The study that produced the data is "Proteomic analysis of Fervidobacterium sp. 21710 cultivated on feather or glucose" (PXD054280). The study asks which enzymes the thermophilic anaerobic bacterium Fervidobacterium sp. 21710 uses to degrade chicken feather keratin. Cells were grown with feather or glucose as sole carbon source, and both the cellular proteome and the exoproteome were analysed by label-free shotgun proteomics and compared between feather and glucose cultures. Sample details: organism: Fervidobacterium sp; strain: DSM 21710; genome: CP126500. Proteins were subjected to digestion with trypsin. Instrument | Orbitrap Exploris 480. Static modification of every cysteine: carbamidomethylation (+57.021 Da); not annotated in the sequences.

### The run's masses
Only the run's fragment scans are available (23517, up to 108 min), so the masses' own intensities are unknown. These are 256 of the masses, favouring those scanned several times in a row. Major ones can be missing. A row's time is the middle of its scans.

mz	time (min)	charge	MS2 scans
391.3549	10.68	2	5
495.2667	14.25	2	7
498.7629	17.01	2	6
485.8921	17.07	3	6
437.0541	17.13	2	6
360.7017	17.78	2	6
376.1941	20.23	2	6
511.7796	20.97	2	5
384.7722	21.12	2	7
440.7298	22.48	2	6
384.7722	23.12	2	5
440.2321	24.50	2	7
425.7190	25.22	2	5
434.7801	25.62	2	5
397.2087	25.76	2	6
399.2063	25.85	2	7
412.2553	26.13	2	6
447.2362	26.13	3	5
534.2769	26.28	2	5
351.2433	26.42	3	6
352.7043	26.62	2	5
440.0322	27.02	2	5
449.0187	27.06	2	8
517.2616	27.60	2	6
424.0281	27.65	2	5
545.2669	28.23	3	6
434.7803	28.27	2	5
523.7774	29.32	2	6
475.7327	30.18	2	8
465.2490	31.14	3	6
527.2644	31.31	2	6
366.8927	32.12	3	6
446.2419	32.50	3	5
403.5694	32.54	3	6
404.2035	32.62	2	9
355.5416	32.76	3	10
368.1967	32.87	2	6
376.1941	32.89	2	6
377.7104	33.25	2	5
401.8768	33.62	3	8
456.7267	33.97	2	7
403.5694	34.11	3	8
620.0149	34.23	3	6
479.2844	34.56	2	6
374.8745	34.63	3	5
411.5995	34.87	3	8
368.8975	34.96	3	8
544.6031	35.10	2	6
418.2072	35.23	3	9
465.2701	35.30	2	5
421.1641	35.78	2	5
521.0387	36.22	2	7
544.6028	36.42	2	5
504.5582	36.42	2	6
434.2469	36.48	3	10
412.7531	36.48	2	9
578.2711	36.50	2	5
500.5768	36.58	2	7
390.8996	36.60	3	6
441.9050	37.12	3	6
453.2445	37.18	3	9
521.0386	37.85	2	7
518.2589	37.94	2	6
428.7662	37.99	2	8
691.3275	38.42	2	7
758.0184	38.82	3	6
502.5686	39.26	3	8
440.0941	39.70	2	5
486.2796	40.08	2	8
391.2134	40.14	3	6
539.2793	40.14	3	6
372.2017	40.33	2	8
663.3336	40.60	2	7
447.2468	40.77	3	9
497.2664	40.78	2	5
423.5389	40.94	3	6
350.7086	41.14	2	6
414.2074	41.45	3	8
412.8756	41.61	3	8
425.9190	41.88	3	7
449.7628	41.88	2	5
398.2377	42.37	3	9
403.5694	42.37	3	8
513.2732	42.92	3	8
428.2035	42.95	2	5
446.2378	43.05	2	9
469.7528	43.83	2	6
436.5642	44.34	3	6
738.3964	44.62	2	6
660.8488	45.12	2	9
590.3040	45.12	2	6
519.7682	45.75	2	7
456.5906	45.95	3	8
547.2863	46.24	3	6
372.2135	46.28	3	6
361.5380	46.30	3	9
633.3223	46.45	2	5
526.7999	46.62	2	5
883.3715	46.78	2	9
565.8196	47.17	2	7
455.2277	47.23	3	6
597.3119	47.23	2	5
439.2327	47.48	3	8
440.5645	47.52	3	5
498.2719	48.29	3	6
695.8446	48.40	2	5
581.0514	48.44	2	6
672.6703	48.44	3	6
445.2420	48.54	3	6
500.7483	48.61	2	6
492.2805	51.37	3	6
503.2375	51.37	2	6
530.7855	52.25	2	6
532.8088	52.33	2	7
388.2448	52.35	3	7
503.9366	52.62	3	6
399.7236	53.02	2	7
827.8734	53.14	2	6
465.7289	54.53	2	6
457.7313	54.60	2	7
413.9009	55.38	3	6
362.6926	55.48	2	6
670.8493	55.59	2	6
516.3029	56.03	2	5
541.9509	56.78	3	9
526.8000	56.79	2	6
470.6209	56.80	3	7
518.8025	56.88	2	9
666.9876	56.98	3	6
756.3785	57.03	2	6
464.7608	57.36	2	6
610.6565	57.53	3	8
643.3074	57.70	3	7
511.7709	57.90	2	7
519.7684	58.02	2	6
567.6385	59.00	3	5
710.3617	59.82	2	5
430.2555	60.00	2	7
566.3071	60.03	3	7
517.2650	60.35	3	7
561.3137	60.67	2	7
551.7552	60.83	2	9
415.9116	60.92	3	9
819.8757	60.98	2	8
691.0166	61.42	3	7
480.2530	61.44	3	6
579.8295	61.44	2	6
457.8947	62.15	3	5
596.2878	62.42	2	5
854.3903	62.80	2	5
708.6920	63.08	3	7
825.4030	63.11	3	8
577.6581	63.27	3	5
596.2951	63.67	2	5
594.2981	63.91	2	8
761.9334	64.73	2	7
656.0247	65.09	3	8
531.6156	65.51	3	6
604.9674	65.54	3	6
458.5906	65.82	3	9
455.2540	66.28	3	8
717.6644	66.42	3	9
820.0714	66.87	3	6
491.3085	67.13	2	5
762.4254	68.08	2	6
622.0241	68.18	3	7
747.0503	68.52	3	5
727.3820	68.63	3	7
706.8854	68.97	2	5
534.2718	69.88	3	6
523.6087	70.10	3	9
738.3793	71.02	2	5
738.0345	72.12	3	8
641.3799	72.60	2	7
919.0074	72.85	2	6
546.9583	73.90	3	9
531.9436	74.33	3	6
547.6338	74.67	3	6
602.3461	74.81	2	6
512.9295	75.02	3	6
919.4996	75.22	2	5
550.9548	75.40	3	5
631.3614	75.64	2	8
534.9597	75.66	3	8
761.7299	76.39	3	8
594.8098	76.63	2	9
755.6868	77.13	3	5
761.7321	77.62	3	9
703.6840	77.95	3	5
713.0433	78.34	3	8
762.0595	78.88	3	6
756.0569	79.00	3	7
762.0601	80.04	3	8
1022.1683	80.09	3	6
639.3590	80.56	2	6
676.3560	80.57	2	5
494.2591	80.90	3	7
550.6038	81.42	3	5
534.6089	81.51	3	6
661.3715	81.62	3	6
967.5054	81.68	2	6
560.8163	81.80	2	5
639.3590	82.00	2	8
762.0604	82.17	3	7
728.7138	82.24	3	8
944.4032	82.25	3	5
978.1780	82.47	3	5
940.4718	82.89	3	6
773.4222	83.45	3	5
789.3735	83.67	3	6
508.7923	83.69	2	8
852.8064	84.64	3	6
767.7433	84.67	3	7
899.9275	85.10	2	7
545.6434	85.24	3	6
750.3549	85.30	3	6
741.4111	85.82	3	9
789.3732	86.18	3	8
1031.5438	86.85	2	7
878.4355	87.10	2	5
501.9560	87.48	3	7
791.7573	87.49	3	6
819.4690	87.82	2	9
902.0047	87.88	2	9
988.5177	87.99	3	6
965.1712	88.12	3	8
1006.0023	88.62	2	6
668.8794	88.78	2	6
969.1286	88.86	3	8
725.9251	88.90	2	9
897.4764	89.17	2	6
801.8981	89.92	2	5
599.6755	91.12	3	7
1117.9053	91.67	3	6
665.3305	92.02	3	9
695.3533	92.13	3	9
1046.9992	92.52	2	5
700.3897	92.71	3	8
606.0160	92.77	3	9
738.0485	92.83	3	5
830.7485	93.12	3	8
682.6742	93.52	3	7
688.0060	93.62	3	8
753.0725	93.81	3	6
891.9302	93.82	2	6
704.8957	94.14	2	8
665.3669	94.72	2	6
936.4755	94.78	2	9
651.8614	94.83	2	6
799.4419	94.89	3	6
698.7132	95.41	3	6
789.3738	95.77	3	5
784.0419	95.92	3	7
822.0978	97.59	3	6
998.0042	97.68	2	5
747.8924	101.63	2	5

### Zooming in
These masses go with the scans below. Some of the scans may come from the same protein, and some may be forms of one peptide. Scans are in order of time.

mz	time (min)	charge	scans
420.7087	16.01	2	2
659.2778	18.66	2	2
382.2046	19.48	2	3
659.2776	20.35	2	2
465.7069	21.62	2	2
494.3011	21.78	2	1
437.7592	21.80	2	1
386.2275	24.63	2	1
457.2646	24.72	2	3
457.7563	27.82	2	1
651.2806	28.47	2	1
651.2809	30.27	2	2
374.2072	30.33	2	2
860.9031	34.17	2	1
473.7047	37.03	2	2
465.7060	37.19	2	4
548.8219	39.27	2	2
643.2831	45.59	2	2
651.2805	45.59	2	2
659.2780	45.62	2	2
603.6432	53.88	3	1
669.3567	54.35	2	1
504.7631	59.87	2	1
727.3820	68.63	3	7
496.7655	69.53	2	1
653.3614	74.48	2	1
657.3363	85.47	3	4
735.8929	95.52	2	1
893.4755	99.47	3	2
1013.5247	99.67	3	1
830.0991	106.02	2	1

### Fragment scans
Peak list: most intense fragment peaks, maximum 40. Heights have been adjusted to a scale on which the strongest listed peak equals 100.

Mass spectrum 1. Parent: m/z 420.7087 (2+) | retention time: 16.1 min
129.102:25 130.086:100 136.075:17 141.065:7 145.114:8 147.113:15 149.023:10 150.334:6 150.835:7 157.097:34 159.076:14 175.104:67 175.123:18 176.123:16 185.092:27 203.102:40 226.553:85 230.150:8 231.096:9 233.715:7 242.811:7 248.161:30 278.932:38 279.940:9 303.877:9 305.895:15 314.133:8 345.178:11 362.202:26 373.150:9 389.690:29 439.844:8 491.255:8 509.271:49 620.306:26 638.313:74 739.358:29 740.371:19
Best hit: TTEFNTK - secure
Assignments: 147.113 y(1), 248.161 y(2), 362.202 y(3), 509.271 y(4), 638.313 y(5), 739.358 y(6), 203.102 b(2), 129.102 y(1)-H2O, 130.086 y(1)-NH3, 230.150 y(2)-H2O, 345.178 y(3)-NH3, 491.255 y(4)-H2O, 620.306 y(5)-H2O, 185.092 b(2)-H2O, 314.133 b(3)-H2O, 231.096 internal TE

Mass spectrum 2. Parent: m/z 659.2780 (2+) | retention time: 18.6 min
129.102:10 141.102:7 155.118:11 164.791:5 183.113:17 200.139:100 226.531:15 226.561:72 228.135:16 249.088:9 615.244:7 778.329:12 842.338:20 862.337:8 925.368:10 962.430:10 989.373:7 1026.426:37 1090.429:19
Best hit: NITM[Oxidation]TNMDM[Oxidation]SK - uncertain; or NITM[Oxidation]TNM[Oxidation]DMSK - uncertain
Too few site-determining ions to place the modification firmly.
Assignments (first sequence): 842.338 y(7), 989.373 y(8), 1090.429 y(9), 228.135 b(2), 129.102 y(1)-H2O, 1026.426 y(9)-CH4SO, 200.139 a(2), 249.088 internal TM[Oxidation]

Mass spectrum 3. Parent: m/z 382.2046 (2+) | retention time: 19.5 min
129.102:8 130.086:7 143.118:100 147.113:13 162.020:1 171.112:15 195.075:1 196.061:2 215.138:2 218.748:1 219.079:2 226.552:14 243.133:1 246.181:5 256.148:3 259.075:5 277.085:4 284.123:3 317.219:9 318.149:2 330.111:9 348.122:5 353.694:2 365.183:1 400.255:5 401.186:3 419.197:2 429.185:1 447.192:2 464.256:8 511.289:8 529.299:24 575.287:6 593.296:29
Best hit: GLEM[Oxidation]AVK - secure
Assignments: 147.113 y(1), 246.181 y(2), 317.219 y(3), 464.256 y(4), 593.296 y(5), 353.694 y(6) 2+, 171.112 b(2), 447.192 b(4), 129.102 y(1)-H2O, 130.086 y(1)-NH3, 400.255 y(4)-CH4SO, 529.299 y(5)-CH4SO, 575.287 y(5)-H2O, 429.185 b(4)-H2O, 143.118 a(2), 419.197 a(4), 215.138 internal LE-CO, 219.079 internal M[Oxidation]A, 243.133 internal LE, 259.075 internal EM[Oxidation]-H2O, 277.085 internal EM[Oxidation], 318.149 internal M[Oxidation]AV, 330.111 internal EM[Oxidation]A-H2O, 348.122 internal EM[Oxidation]A

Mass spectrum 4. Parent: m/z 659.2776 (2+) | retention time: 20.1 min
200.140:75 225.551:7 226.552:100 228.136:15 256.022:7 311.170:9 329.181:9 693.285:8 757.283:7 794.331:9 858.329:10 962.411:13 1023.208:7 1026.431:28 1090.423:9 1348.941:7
Best hit: NITMTNM[Oxidation]DM[Oxidation]SK - probable
Assignments: 757.283 y(6), 858.329 y(7), 1090.423 y(9), 228.136 b(2), 329.181 b(3), 693.285 y(6)-CH4SO, 794.331 y(7)-CH4SO, 311.170 b(3)-H2O, 200.140 a(2)

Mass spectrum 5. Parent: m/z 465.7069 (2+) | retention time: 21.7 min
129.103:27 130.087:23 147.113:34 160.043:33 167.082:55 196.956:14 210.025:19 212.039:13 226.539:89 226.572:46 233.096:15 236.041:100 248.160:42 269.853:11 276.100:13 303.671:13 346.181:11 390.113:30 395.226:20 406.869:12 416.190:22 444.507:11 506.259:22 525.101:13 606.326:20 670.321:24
Best hit: EMM[Oxidation]QFTK - secure
Assignments: 147.113 y(1), 248.160 y(2), 395.226 y(3), 670.321 y(5), 129.103 y(1)-H2O, 130.087 y(1)-NH3, 506.259 y(4)-NH3, 606.326 y(5)-CH4SO, 390.113 b(3)-H2O, 233.096 a(2)

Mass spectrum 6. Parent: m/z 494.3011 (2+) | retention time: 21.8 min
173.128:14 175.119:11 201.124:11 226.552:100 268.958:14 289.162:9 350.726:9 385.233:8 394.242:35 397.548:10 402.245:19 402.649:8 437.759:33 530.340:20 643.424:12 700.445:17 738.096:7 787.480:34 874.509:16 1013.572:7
Best hit: LSSGLKINR - secure
Assignments: 175.119 y(1), 289.162 y(2), 402.245 y(3), 530.340 y(4), 643.424 y(5), 700.445 y(6), 350.726 y(6) 2+, 787.480 y(7), 394.242 y(7) 2+, 874.509 y(8), 437.759 y(8) 2+, 201.124 b(2), 385.233 y(7)-H2O 2+, 173.128 a(2)

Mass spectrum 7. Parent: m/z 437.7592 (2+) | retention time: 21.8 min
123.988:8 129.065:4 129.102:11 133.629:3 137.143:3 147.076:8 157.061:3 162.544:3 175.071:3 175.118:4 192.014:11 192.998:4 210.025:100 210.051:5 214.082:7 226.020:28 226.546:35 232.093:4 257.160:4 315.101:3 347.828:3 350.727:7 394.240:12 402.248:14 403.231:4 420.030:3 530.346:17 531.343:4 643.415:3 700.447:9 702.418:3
Against scan 6, this peptide measures about 113.08 Da lighter. Recurring here: that scan's y(1), y(3), y(4), y(5), y(6), y(6) 2+ and y(7) 2+.
Best hit: SSGLKINR - secure
Assignments: 175.118 y(1), 402.248 y(3), 530.346 y(4), 643.415 y(5), 700.447 y(6), 350.727 y(6) 2+, 394.240 y(7) 2+, 175.071 b(2), 232.093 b(3), 257.160 y(4)-NH3 2+, 157.061 b(2)-H2O, 214.082 b(3)-H2O, 147.076 a(2)

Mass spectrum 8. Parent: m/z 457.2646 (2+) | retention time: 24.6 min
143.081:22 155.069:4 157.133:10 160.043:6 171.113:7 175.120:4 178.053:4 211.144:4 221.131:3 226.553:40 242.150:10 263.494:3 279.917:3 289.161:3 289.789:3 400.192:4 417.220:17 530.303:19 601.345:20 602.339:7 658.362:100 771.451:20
Best hit: AALGAIQNR - secure
Assignments: 175.120 y(1), 289.161 y(2), 417.220 y(3), 530.303 y(4), 601.345 y(5), 658.362 y(6), 771.451 y(7), 143.081 b(2), 400.192 y(3)-NH3, 171.113 internal LG, 242.150 internal IQ

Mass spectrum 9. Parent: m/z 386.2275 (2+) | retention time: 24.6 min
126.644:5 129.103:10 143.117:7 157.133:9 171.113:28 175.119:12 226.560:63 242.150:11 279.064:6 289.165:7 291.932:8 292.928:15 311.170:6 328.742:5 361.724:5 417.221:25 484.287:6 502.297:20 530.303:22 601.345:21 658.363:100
Relative to scan 8, this peptide measures about 142.07 Da lighter. Recurring here: that scan's y(1), y(2), y(3), y(4), y(5) and y(6).
Best hit: LGAIQNR - secure
Assignments: 175.119 y(1), 289.165 y(2), 417.221 y(3), 530.303 y(4), 601.345 y(5), 658.363 y(6), 171.113 b(2), 242.150 b(3), 143.117 a(2)

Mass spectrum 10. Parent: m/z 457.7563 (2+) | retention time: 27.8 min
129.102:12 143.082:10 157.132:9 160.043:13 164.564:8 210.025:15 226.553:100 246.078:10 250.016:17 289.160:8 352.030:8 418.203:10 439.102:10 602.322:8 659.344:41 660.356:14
Compared with scan 8, the neutral mass is about 0.98 Da heavier. Recurring here: that scan's b(2) and y(2). Shifted by that mass: that scan's y(3) to 418.203, y(5) to 602.322, y(6) to 659.344.
Best hit: AALGAIQ[Deamidated]NR - probable
Assignments: 289.160 y(2), 418.203 y(3), 602.322 y(5), 659.344 y(6), 143.082 b(2)

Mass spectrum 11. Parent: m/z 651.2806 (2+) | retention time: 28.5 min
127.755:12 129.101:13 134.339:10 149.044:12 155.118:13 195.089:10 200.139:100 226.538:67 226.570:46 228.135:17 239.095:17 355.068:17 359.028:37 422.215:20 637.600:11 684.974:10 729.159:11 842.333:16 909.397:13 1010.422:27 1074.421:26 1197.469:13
Best hit: NITMTNMDM[Oxidation]SK - outside chance; or NITMTNM[Oxidation]DMSK - outside chance
Too few site-determining ions to place the modification firmly.
Assignments (first sequence): 842.333 y(7), 1074.421 y(9), 228.135 b(2), 129.101 y(1)-H2O, 1010.422 y(9)-CH4SO, 200.139 a(2)

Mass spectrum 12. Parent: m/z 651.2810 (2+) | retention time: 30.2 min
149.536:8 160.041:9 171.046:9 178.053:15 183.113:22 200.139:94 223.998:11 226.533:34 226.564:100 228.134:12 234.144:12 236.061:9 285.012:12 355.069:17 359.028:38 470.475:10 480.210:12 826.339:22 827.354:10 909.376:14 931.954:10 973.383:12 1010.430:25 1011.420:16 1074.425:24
Best hit: NITM[Oxidation]TNMDMSK - secure
Assignments: 234.144 y(2), 480.210 y(4), 826.339 y(7), 973.383 y(8), 1074.425 y(9), 228.134 b(2), 909.376 y(8)-CH4SO, 1010.430 y(9)-CH4SO, 200.139 a(2)

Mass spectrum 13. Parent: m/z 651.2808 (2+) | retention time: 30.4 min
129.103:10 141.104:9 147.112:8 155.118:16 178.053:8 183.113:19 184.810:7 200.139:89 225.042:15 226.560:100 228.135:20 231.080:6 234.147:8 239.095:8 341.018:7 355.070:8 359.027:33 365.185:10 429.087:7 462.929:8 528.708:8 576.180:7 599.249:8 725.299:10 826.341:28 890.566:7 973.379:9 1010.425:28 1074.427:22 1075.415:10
Same precursor as scan 12 and at about the same time. Shared peaks include scan 12's b(2), y(2), y(7), y(8) and y(9).
Best hit: NITM[Oxidation]TNMDMSK - secure
Assignments: 147.112 y(1), 234.147 y(2), 365.185 y(3), 725.299 y(6), 826.341 y(7), 973.379 y(8), 1074.427 y(9), 228.135 b(2), 129.103 y(1)-H2O, 1010.425 y(9)-CH4SO, 528.708 y(9)-H2O 2+, 200.139 a(2)

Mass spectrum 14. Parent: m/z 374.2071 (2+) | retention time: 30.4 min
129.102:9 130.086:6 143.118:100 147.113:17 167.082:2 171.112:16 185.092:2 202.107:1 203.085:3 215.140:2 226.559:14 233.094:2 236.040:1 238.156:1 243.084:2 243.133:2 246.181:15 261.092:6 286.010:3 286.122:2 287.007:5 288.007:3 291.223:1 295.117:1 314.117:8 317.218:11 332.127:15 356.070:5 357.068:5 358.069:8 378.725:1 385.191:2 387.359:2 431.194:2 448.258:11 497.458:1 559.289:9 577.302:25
Relative to scan 3, the neutral mass is about 16.00 Da lighter. The peaks in common include that scan's b(2), y(1), y(2) and y(3). Shifted by that mass: that scan's b(4) to 431.194, y(4) to 448.258, y(5) to 577.302.
Best hit: GLEMAVK - secure
Assignments: 147.113 y(1), 246.181 y(2), 317.218 y(3), 448.258 y(4), 577.302 y(5), 171.112 b(2), 431.194 b(4), 129.102 y(1)-H2O, 130.086 y(1)-NH3, 559.289 y(5)-H2O, 143.118 a(2), 203.085 internal MA, 215.140 internal LE-CO, 233.094 internal EM-CO, 243.133 internal LE, 261.092 internal EM, 314.117 internal EMA-H2O, 332.127 internal EMA

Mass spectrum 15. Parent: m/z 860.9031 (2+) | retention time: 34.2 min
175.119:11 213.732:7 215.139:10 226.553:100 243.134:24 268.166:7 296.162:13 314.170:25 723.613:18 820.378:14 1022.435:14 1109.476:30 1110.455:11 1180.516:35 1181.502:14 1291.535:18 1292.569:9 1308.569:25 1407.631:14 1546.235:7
Best hit: ELAVQASSDTNTN[Deamidated]VDR - uncertain; or ELAVQASSDTN[Deamidated]TNVDR - uncertain
Too few site-determining ions to place the modification firmly.
Assignments (first sequence): 175.119 y(1), 820.378 y(7), 1022.435 y(9), 1109.476 y(10), 1180.516 y(11), 1308.569 y(12), 1407.631 y(13), 243.134 b(2), 314.170 b(3), 1291.535 y(12)-NH3, 296.162 b(3)-H2O, 215.139 a(2)

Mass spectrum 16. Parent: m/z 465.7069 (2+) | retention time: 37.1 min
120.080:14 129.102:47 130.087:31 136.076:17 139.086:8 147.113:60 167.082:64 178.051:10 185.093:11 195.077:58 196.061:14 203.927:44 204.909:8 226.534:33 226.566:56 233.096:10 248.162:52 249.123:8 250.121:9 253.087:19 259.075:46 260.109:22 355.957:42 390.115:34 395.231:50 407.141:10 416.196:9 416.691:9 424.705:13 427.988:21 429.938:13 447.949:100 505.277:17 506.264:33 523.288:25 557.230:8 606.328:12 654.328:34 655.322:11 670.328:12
Same precursor as scan 5, but 15 min later. A modification may sit on another residue here, which would move the fragments between the two sites. Shared peaks include scan 5's y(1), y(2) and y(3).
Best hit: EM[Oxidation]MQFTK - probable
Assignments: 147.113 y(1), 248.162 y(2), 395.231 y(3), 523.288 y(4), 654.328 y(5), 129.102 y(1)-H2O, 130.087 y(1)-NH3, 505.277 y(4)-H2O, 506.264 y(4)-NH3, 259.075 b(2)-H2O, 390.115 b(3)-H2O, 407.141 internal M[Oxidation]MQ, 120.080 imm. F

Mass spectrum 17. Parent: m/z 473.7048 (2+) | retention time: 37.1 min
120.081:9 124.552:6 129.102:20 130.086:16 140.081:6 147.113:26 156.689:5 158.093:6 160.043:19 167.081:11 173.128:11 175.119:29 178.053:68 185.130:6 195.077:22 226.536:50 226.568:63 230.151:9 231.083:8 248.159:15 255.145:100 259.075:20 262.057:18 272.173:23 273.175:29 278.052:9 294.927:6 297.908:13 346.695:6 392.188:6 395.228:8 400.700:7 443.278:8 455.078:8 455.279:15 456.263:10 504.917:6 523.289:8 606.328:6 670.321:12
Relative to scan 5, this peptide measures about 16.00 Da heavier. The peaks in common include scan 5's y(1), y(2), y(3) and y(5).
Best hit: EM[Oxidation]M[Oxidation]QFTK - secure
Assignments: 147.113 y(1), 248.159 y(2), 395.228 y(3), 523.289 y(4), 670.321 y(5), 129.102 y(1)-H2O, 130.086 y(1)-NH3, 230.151 y(2)-H2O, 259.075 b(2)-H2O, 120.081 imm. F

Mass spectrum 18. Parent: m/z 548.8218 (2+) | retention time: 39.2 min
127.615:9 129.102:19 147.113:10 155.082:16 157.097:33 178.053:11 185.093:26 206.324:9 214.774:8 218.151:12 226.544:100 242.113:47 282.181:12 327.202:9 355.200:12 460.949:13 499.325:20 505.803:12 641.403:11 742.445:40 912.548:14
Best hit: SPGLTAAPAIAK - secure
Assignments: 147.113 y(1), 218.151 y(2), 499.325 y(5), 641.403 y(7), 742.445 y(8), 912.548 y(10), 185.093 b(2), 242.113 b(3), 355.200 b(4), 129.102 y(1)-H2O, 157.097 a(2), 327.202 a(4), 155.082 internal PG, 282.181 internal PAI

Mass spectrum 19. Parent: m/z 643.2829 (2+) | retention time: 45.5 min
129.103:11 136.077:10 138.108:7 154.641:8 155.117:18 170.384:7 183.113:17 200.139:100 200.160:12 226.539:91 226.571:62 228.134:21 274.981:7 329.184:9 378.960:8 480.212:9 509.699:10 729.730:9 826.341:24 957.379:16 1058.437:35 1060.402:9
Compared with scan 13, this peptide measures about 16.00 Da lighter. The peaks in common include scan 13's b(2) and y(7). Shifted by that mass: scan 13's y(8) to 957.379, y(9) to 1058.437.
Best hit: NITMTNMDMSK - probable
Assignments: 480.212 y(4), 826.341 y(7), 957.379 y(8), 1058.437 y(9), 228.134 b(2), 329.184 b(3), 129.103 y(1)-H2O, 200.139 a(2)

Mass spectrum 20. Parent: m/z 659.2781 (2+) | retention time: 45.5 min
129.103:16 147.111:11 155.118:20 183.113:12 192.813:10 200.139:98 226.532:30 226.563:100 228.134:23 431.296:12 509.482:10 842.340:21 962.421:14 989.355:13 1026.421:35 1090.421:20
Best hit: NITM[Oxidation]TNM[Oxidation]DMSK - uncertain; or NITM[Oxidation]TNMDM[Oxidation]SK - uncertain
Too few site-determining ions to place the modification firmly.
Assignments (first sequence): 147.111 y(1), 842.340 y(7), 1090.421 y(9), 228.134 b(2), 129.103 y(1)-H2O, 1026.421 y(9)-CH4SO, 200.139 a(2)

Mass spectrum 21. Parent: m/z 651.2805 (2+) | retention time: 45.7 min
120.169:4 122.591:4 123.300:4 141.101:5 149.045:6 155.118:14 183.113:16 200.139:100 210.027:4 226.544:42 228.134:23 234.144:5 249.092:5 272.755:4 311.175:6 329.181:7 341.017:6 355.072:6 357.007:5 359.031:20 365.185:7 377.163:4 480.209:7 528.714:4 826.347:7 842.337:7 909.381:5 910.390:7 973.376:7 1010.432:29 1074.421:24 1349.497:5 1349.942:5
Same precursor as scan 13, but 15 min later. A modification may sit on another residue here, which would move the fragments between the two sites. Recurring here: scan 13's b(2), y(2), y(3), y(8) and y(9).
Best hit: NITMTNM[Oxidation]DMSK - favoured; or NITM[Oxidation]TNMDMSK - outside chance
Too few site-determining ions to place the modification firmly.
Assignments (first sequence): 234.144 y(2), 365.185 y(3), 480.209 y(4), 842.337 y(7), 973.376 y(8), 1074.421 y(9), 228.134 b(2), 329.181 b(3), 909.381 y(8)-CH4SO, 1010.432 y(9)-CH4SO, 528.714 y(9)-H2O 2+, 200.139 a(2)

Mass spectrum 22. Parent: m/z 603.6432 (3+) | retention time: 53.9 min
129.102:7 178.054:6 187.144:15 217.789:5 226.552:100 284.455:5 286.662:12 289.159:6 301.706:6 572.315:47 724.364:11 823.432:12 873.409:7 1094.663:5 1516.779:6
Best hit: TLSGHDLVIDADPSVGGR - probable
Assignments: 289.159 y(3), 572.315 y(6), 286.662 y(6) 2+, 873.409 y(9), 724.364 b(7), 823.432 b(8), 187.144 a(2)

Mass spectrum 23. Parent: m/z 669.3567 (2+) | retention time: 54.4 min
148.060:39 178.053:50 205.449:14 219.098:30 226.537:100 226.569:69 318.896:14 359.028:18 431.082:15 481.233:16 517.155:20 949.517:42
Best hit: LEHTIANLGVAAE - probable
Assignments: 148.060 y(1), 219.098 y(2), 481.233 b(4), 949.517 b(9)

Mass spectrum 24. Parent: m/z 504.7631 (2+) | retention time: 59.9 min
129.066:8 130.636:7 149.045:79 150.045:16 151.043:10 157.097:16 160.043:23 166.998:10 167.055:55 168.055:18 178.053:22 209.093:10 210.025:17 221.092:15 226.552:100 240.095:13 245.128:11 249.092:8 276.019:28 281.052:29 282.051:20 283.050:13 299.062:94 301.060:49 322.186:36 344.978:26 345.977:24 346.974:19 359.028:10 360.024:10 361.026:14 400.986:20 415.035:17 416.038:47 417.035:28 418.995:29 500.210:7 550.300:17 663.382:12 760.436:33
Best hit: M[Oxidation]TPLIDFR - probable
Assignments: 322.186 y(2), 550.300 y(4), 663.382 y(5), 760.436 y(6), 249.092 b(2), 221.092 a(2)

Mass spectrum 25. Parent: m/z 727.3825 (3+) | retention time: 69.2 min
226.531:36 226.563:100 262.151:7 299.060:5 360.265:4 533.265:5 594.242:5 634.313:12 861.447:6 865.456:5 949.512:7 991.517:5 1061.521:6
Best hit: LEHTIANLGVAAENLTAAESR - probable
Assignments: 262.151 y(2), 533.265 y(5), 634.313 y(6), 861.447 y(8), 1061.521 y(10), 949.512 b(9)

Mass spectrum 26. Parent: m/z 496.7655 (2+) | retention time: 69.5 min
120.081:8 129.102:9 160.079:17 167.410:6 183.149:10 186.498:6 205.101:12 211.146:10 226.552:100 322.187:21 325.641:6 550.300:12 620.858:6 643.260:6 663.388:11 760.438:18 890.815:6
Against scan 24, this peptide measures about 16.00 Da lighter. Recurring here: that scan's y(2), y(4), y(5) and y(6).
Best hit: MTPLIDFR - secure
Assignments: 322.187 y(2), 550.300 y(4), 663.388 y(5), 760.438 y(6), 205.101 a(2), 120.081 imm. F

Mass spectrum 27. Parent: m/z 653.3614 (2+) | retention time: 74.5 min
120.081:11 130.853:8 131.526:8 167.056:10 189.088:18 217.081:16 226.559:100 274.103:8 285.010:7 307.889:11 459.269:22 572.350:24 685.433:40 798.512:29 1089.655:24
Best hit: SEGSFILLGQVR - secure
Assignments: 459.269 y(4), 572.350 y(5), 685.433 y(6), 798.512 y(7), 217.081 b(2), 274.103 b(3), 189.088 a(2), 120.081 imm. F

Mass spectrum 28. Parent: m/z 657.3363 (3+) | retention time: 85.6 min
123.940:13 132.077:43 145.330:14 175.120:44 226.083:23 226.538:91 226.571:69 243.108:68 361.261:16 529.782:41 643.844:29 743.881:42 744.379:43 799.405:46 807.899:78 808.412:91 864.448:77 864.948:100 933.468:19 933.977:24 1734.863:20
Best hit: NQIQAELDQLREEIDR - probable
Assignments: 175.120 y(1), 529.782 y(8) 2+, 643.844 y(10) 2+, 743.881 y(12) 2+, 807.899 y(13) 2+, 864.448 y(14) 2+, 243.108 b(2), 799.405 y(6)-H2O, 226.083 b(2)-NH3, 744.379 y(12) 2+ iso1, 864.948 y(14) 2+ iso1

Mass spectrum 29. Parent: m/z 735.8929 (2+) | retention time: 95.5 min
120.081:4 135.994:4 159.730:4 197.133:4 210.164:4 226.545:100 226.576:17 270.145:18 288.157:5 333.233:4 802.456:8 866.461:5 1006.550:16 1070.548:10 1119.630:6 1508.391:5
Best hit: TSVIGFFNVIAM[Oxidation]R - probable
Assignments: 866.461 y(7), 1070.548 y(9), 288.157 b(3), 802.456 y(7)-CH4SO, 1006.550 y(9)-CH4SO, 1119.630 y(10)-CH4SO, 270.145 b(3)-H2O, 120.081 imm. F

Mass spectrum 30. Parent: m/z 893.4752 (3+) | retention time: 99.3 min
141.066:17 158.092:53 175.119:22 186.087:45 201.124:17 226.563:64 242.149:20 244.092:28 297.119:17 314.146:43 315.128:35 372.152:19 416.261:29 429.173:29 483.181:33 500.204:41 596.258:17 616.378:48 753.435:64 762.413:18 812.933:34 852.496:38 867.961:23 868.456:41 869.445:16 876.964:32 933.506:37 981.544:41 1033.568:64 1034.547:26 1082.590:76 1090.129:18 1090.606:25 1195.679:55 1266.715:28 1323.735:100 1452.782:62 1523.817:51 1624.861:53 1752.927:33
Best hit: NAQDAISLIQTAEGALTEVHSILQR - secure
Assignments: 175.119 y(1), 416.261 y(3), 616.378 y(5), 753.435 y(6), 852.496 y(7), 981.544 y(8), 1082.590 y(9), 1195.679 y(10), 1266.715 y(11), 1323.735 y(12), 1452.782 y(13), 1523.817 y(14), 762.413 y(14) 2+, 1624.861 y(15), 812.933 y(15) 2+, 1752.927 y(16), 876.964 y(16) 2+, 933.506 y(17) 2+, 1033.568 y(19) 2+, 186.087 b(2), 314.146 b(3), 429.173 b(4), 500.204 b(5), 867.961 y(16)-H2O 2+, 868.456 y(16)-NH3 2+, 297.119 b(3)-NH3, 483.181 b(5)-NH3, 158.092 a(2), 201.124 internal IS, 242.149 internal IQ, 244.092 internal QD, 315.128 internal AQD

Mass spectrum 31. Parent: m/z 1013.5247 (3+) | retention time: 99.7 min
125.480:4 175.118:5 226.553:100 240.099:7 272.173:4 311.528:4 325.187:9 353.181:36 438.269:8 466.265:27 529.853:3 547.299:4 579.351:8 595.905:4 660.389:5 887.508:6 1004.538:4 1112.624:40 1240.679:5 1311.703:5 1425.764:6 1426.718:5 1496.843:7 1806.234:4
Best hit: [Gln->pyro-Glu]-QQILLQSSMSMLAQANAQPQQVLQLMR - probable
Assignments: 175.118 y(1), 547.299 y(4), 660.389 y(5), 887.508 y(7), 1112.624 y(9), 1240.679 y(10), 1311.703 y(11), 1425.764 y(12), 240.099 b(2), 353.181 b(3), 466.265 b(4), 579.351 b(5), 325.187 a(3), 438.269 a(4)

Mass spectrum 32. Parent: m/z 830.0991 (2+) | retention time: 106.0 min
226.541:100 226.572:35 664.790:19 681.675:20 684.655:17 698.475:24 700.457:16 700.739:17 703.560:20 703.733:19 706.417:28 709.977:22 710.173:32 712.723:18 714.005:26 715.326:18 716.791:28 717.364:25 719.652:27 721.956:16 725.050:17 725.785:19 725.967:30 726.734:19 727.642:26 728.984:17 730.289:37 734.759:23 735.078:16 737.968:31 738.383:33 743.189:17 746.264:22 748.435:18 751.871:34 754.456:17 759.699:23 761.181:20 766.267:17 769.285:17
Best hit: no reliable match

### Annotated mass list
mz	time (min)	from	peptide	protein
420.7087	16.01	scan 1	TTEFNTK	Flagellin (A0A7C4VW74)
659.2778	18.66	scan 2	NITM[Oxidation]TNMDM[Oxidation]SK (site uncertain)	Flagellin (A0A7C4VW74)
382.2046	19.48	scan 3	GLEM[Oxidation]AVK	Flagellin (A0A7C4VW74)
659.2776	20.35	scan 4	NITMTNM[Oxidation]DM[Oxidation]SK	Flagellin (A0A7C4VW74)
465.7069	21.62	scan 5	EMM[Oxidation]QFTK	Flagellin (A0A7C4VW74)
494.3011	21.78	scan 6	LSSGLKINR	Flagellin (A0A7C4VW74)
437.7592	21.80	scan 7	SSGLKINR	Flagellin (A0A7C4VW74)
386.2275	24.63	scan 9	LGAIQNR	Flagellin (A0A7C4VW74)
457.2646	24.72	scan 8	AALGAIQNR	Flagellin (A0A7C4VW74)
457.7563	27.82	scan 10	AALGAIQ[Deamidated]NR	Flagellin (A0A7C4VW74)
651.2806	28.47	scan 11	NITMTNMDM[Oxidation]SK (only a guess)	Flagellin (A0A7C4VW74), if the peptide is right
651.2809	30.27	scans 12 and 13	NITM[Oxidation]TNMDMSK	Flagellin (A0A7C4VW74)
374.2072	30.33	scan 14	GLEMAVK	Flagellin (A0A7C4VW74)
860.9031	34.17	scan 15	ELAVQASSDTNTN[Deamidated]VDR (site uncertain)	Flagellin (A0A7C4VW74)
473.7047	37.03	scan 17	EM[Oxidation]M[Oxidation]QFTK	Flagellin (A0A7C4VW74)
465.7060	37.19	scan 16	EM[Oxidation]MQFTK	Flagellin (A0A7C4VW74)
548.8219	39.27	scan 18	SPGLTAAPAIAK	FAD/NAD(P)-binding oxidoreductase (A0A7V4KC32)
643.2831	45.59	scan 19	NITMTNMDMSK	Flagellin (A0A7C4VW74)
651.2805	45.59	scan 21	NITMTNM[Oxidation]DMSK (site uncertain)	Flagellin (A0A7C4VW74)
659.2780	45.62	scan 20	NITM[Oxidation]TNM[Oxidation]DMSK (site uncertain)	Flagellin (A0A7C4VW74)
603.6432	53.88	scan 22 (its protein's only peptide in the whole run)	TLSGHDLVIDADPSVGGR	OsmC family peroxiredoxin (A0A7V4KC13) (rests on one peptide)
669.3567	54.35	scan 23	LEHTIANLGVAAE	Flagellin (A0A7C4VW74)
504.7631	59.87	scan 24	M[Oxidation]TPLIDFR	FAD/NAD(P)-binding oxidoreductase (A0A7V4KC32)
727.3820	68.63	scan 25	LEHTIANLGVAAENLTAAESR	Flagellin (A0A7C4VW74)
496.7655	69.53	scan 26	MTPLIDFR	FAD/NAD(P)-binding oxidoreductase (A0A7V4KC32)
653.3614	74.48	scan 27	SEGSFILLGQVR	FAD/NAD(P)-binding oxidoreductase (A0A7V4KC32)
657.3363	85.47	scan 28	NQIQAELDQLREEIDR	Flagellin (A0A7C4VW74)
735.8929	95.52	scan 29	TSVIGFFNVIAM[Oxidation]R	FAD/NAD(P)-binding oxidoreductase (A0A7V4KC32)
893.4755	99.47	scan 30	NAQDAISLIQTAEGALTEVHSILQR	Flagellin (A0A7C4VW74)
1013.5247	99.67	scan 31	[Gln->pyro-Glu]-QQILLQSSMSMLAQANAQPQQVLQLMR	Flagellin (A0A7C4VW74)
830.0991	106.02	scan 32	unlabelled	-

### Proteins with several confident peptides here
- Scans 1, 2, 3, 4, 5, 6, 7, 8, 9, 10, 12, 13, 14, 15, 16, 17, 19, 20, 21, 23, 25, 28, 30 and 31: 14 peptides of Flagellin (ENT72_02010, A0A7C4VW74, Fervidobacterium pennivorans). These scans cover residues 15-25, 30-38, 58-89, 92-123, 127-133, 317-346 and 355-388 of its 388 residues. Scan 11 may belong here too.
- Scans 18, 24, 26, 27 and 29: 4 peptides of FAD/NAD(P)-binding oxidoreductase (ENT78_01680, A0A7V4KC32, Fervidobacterium pennivorans). These scans cover residues 298-305, 328-352 and 468-479 of its 480 residues.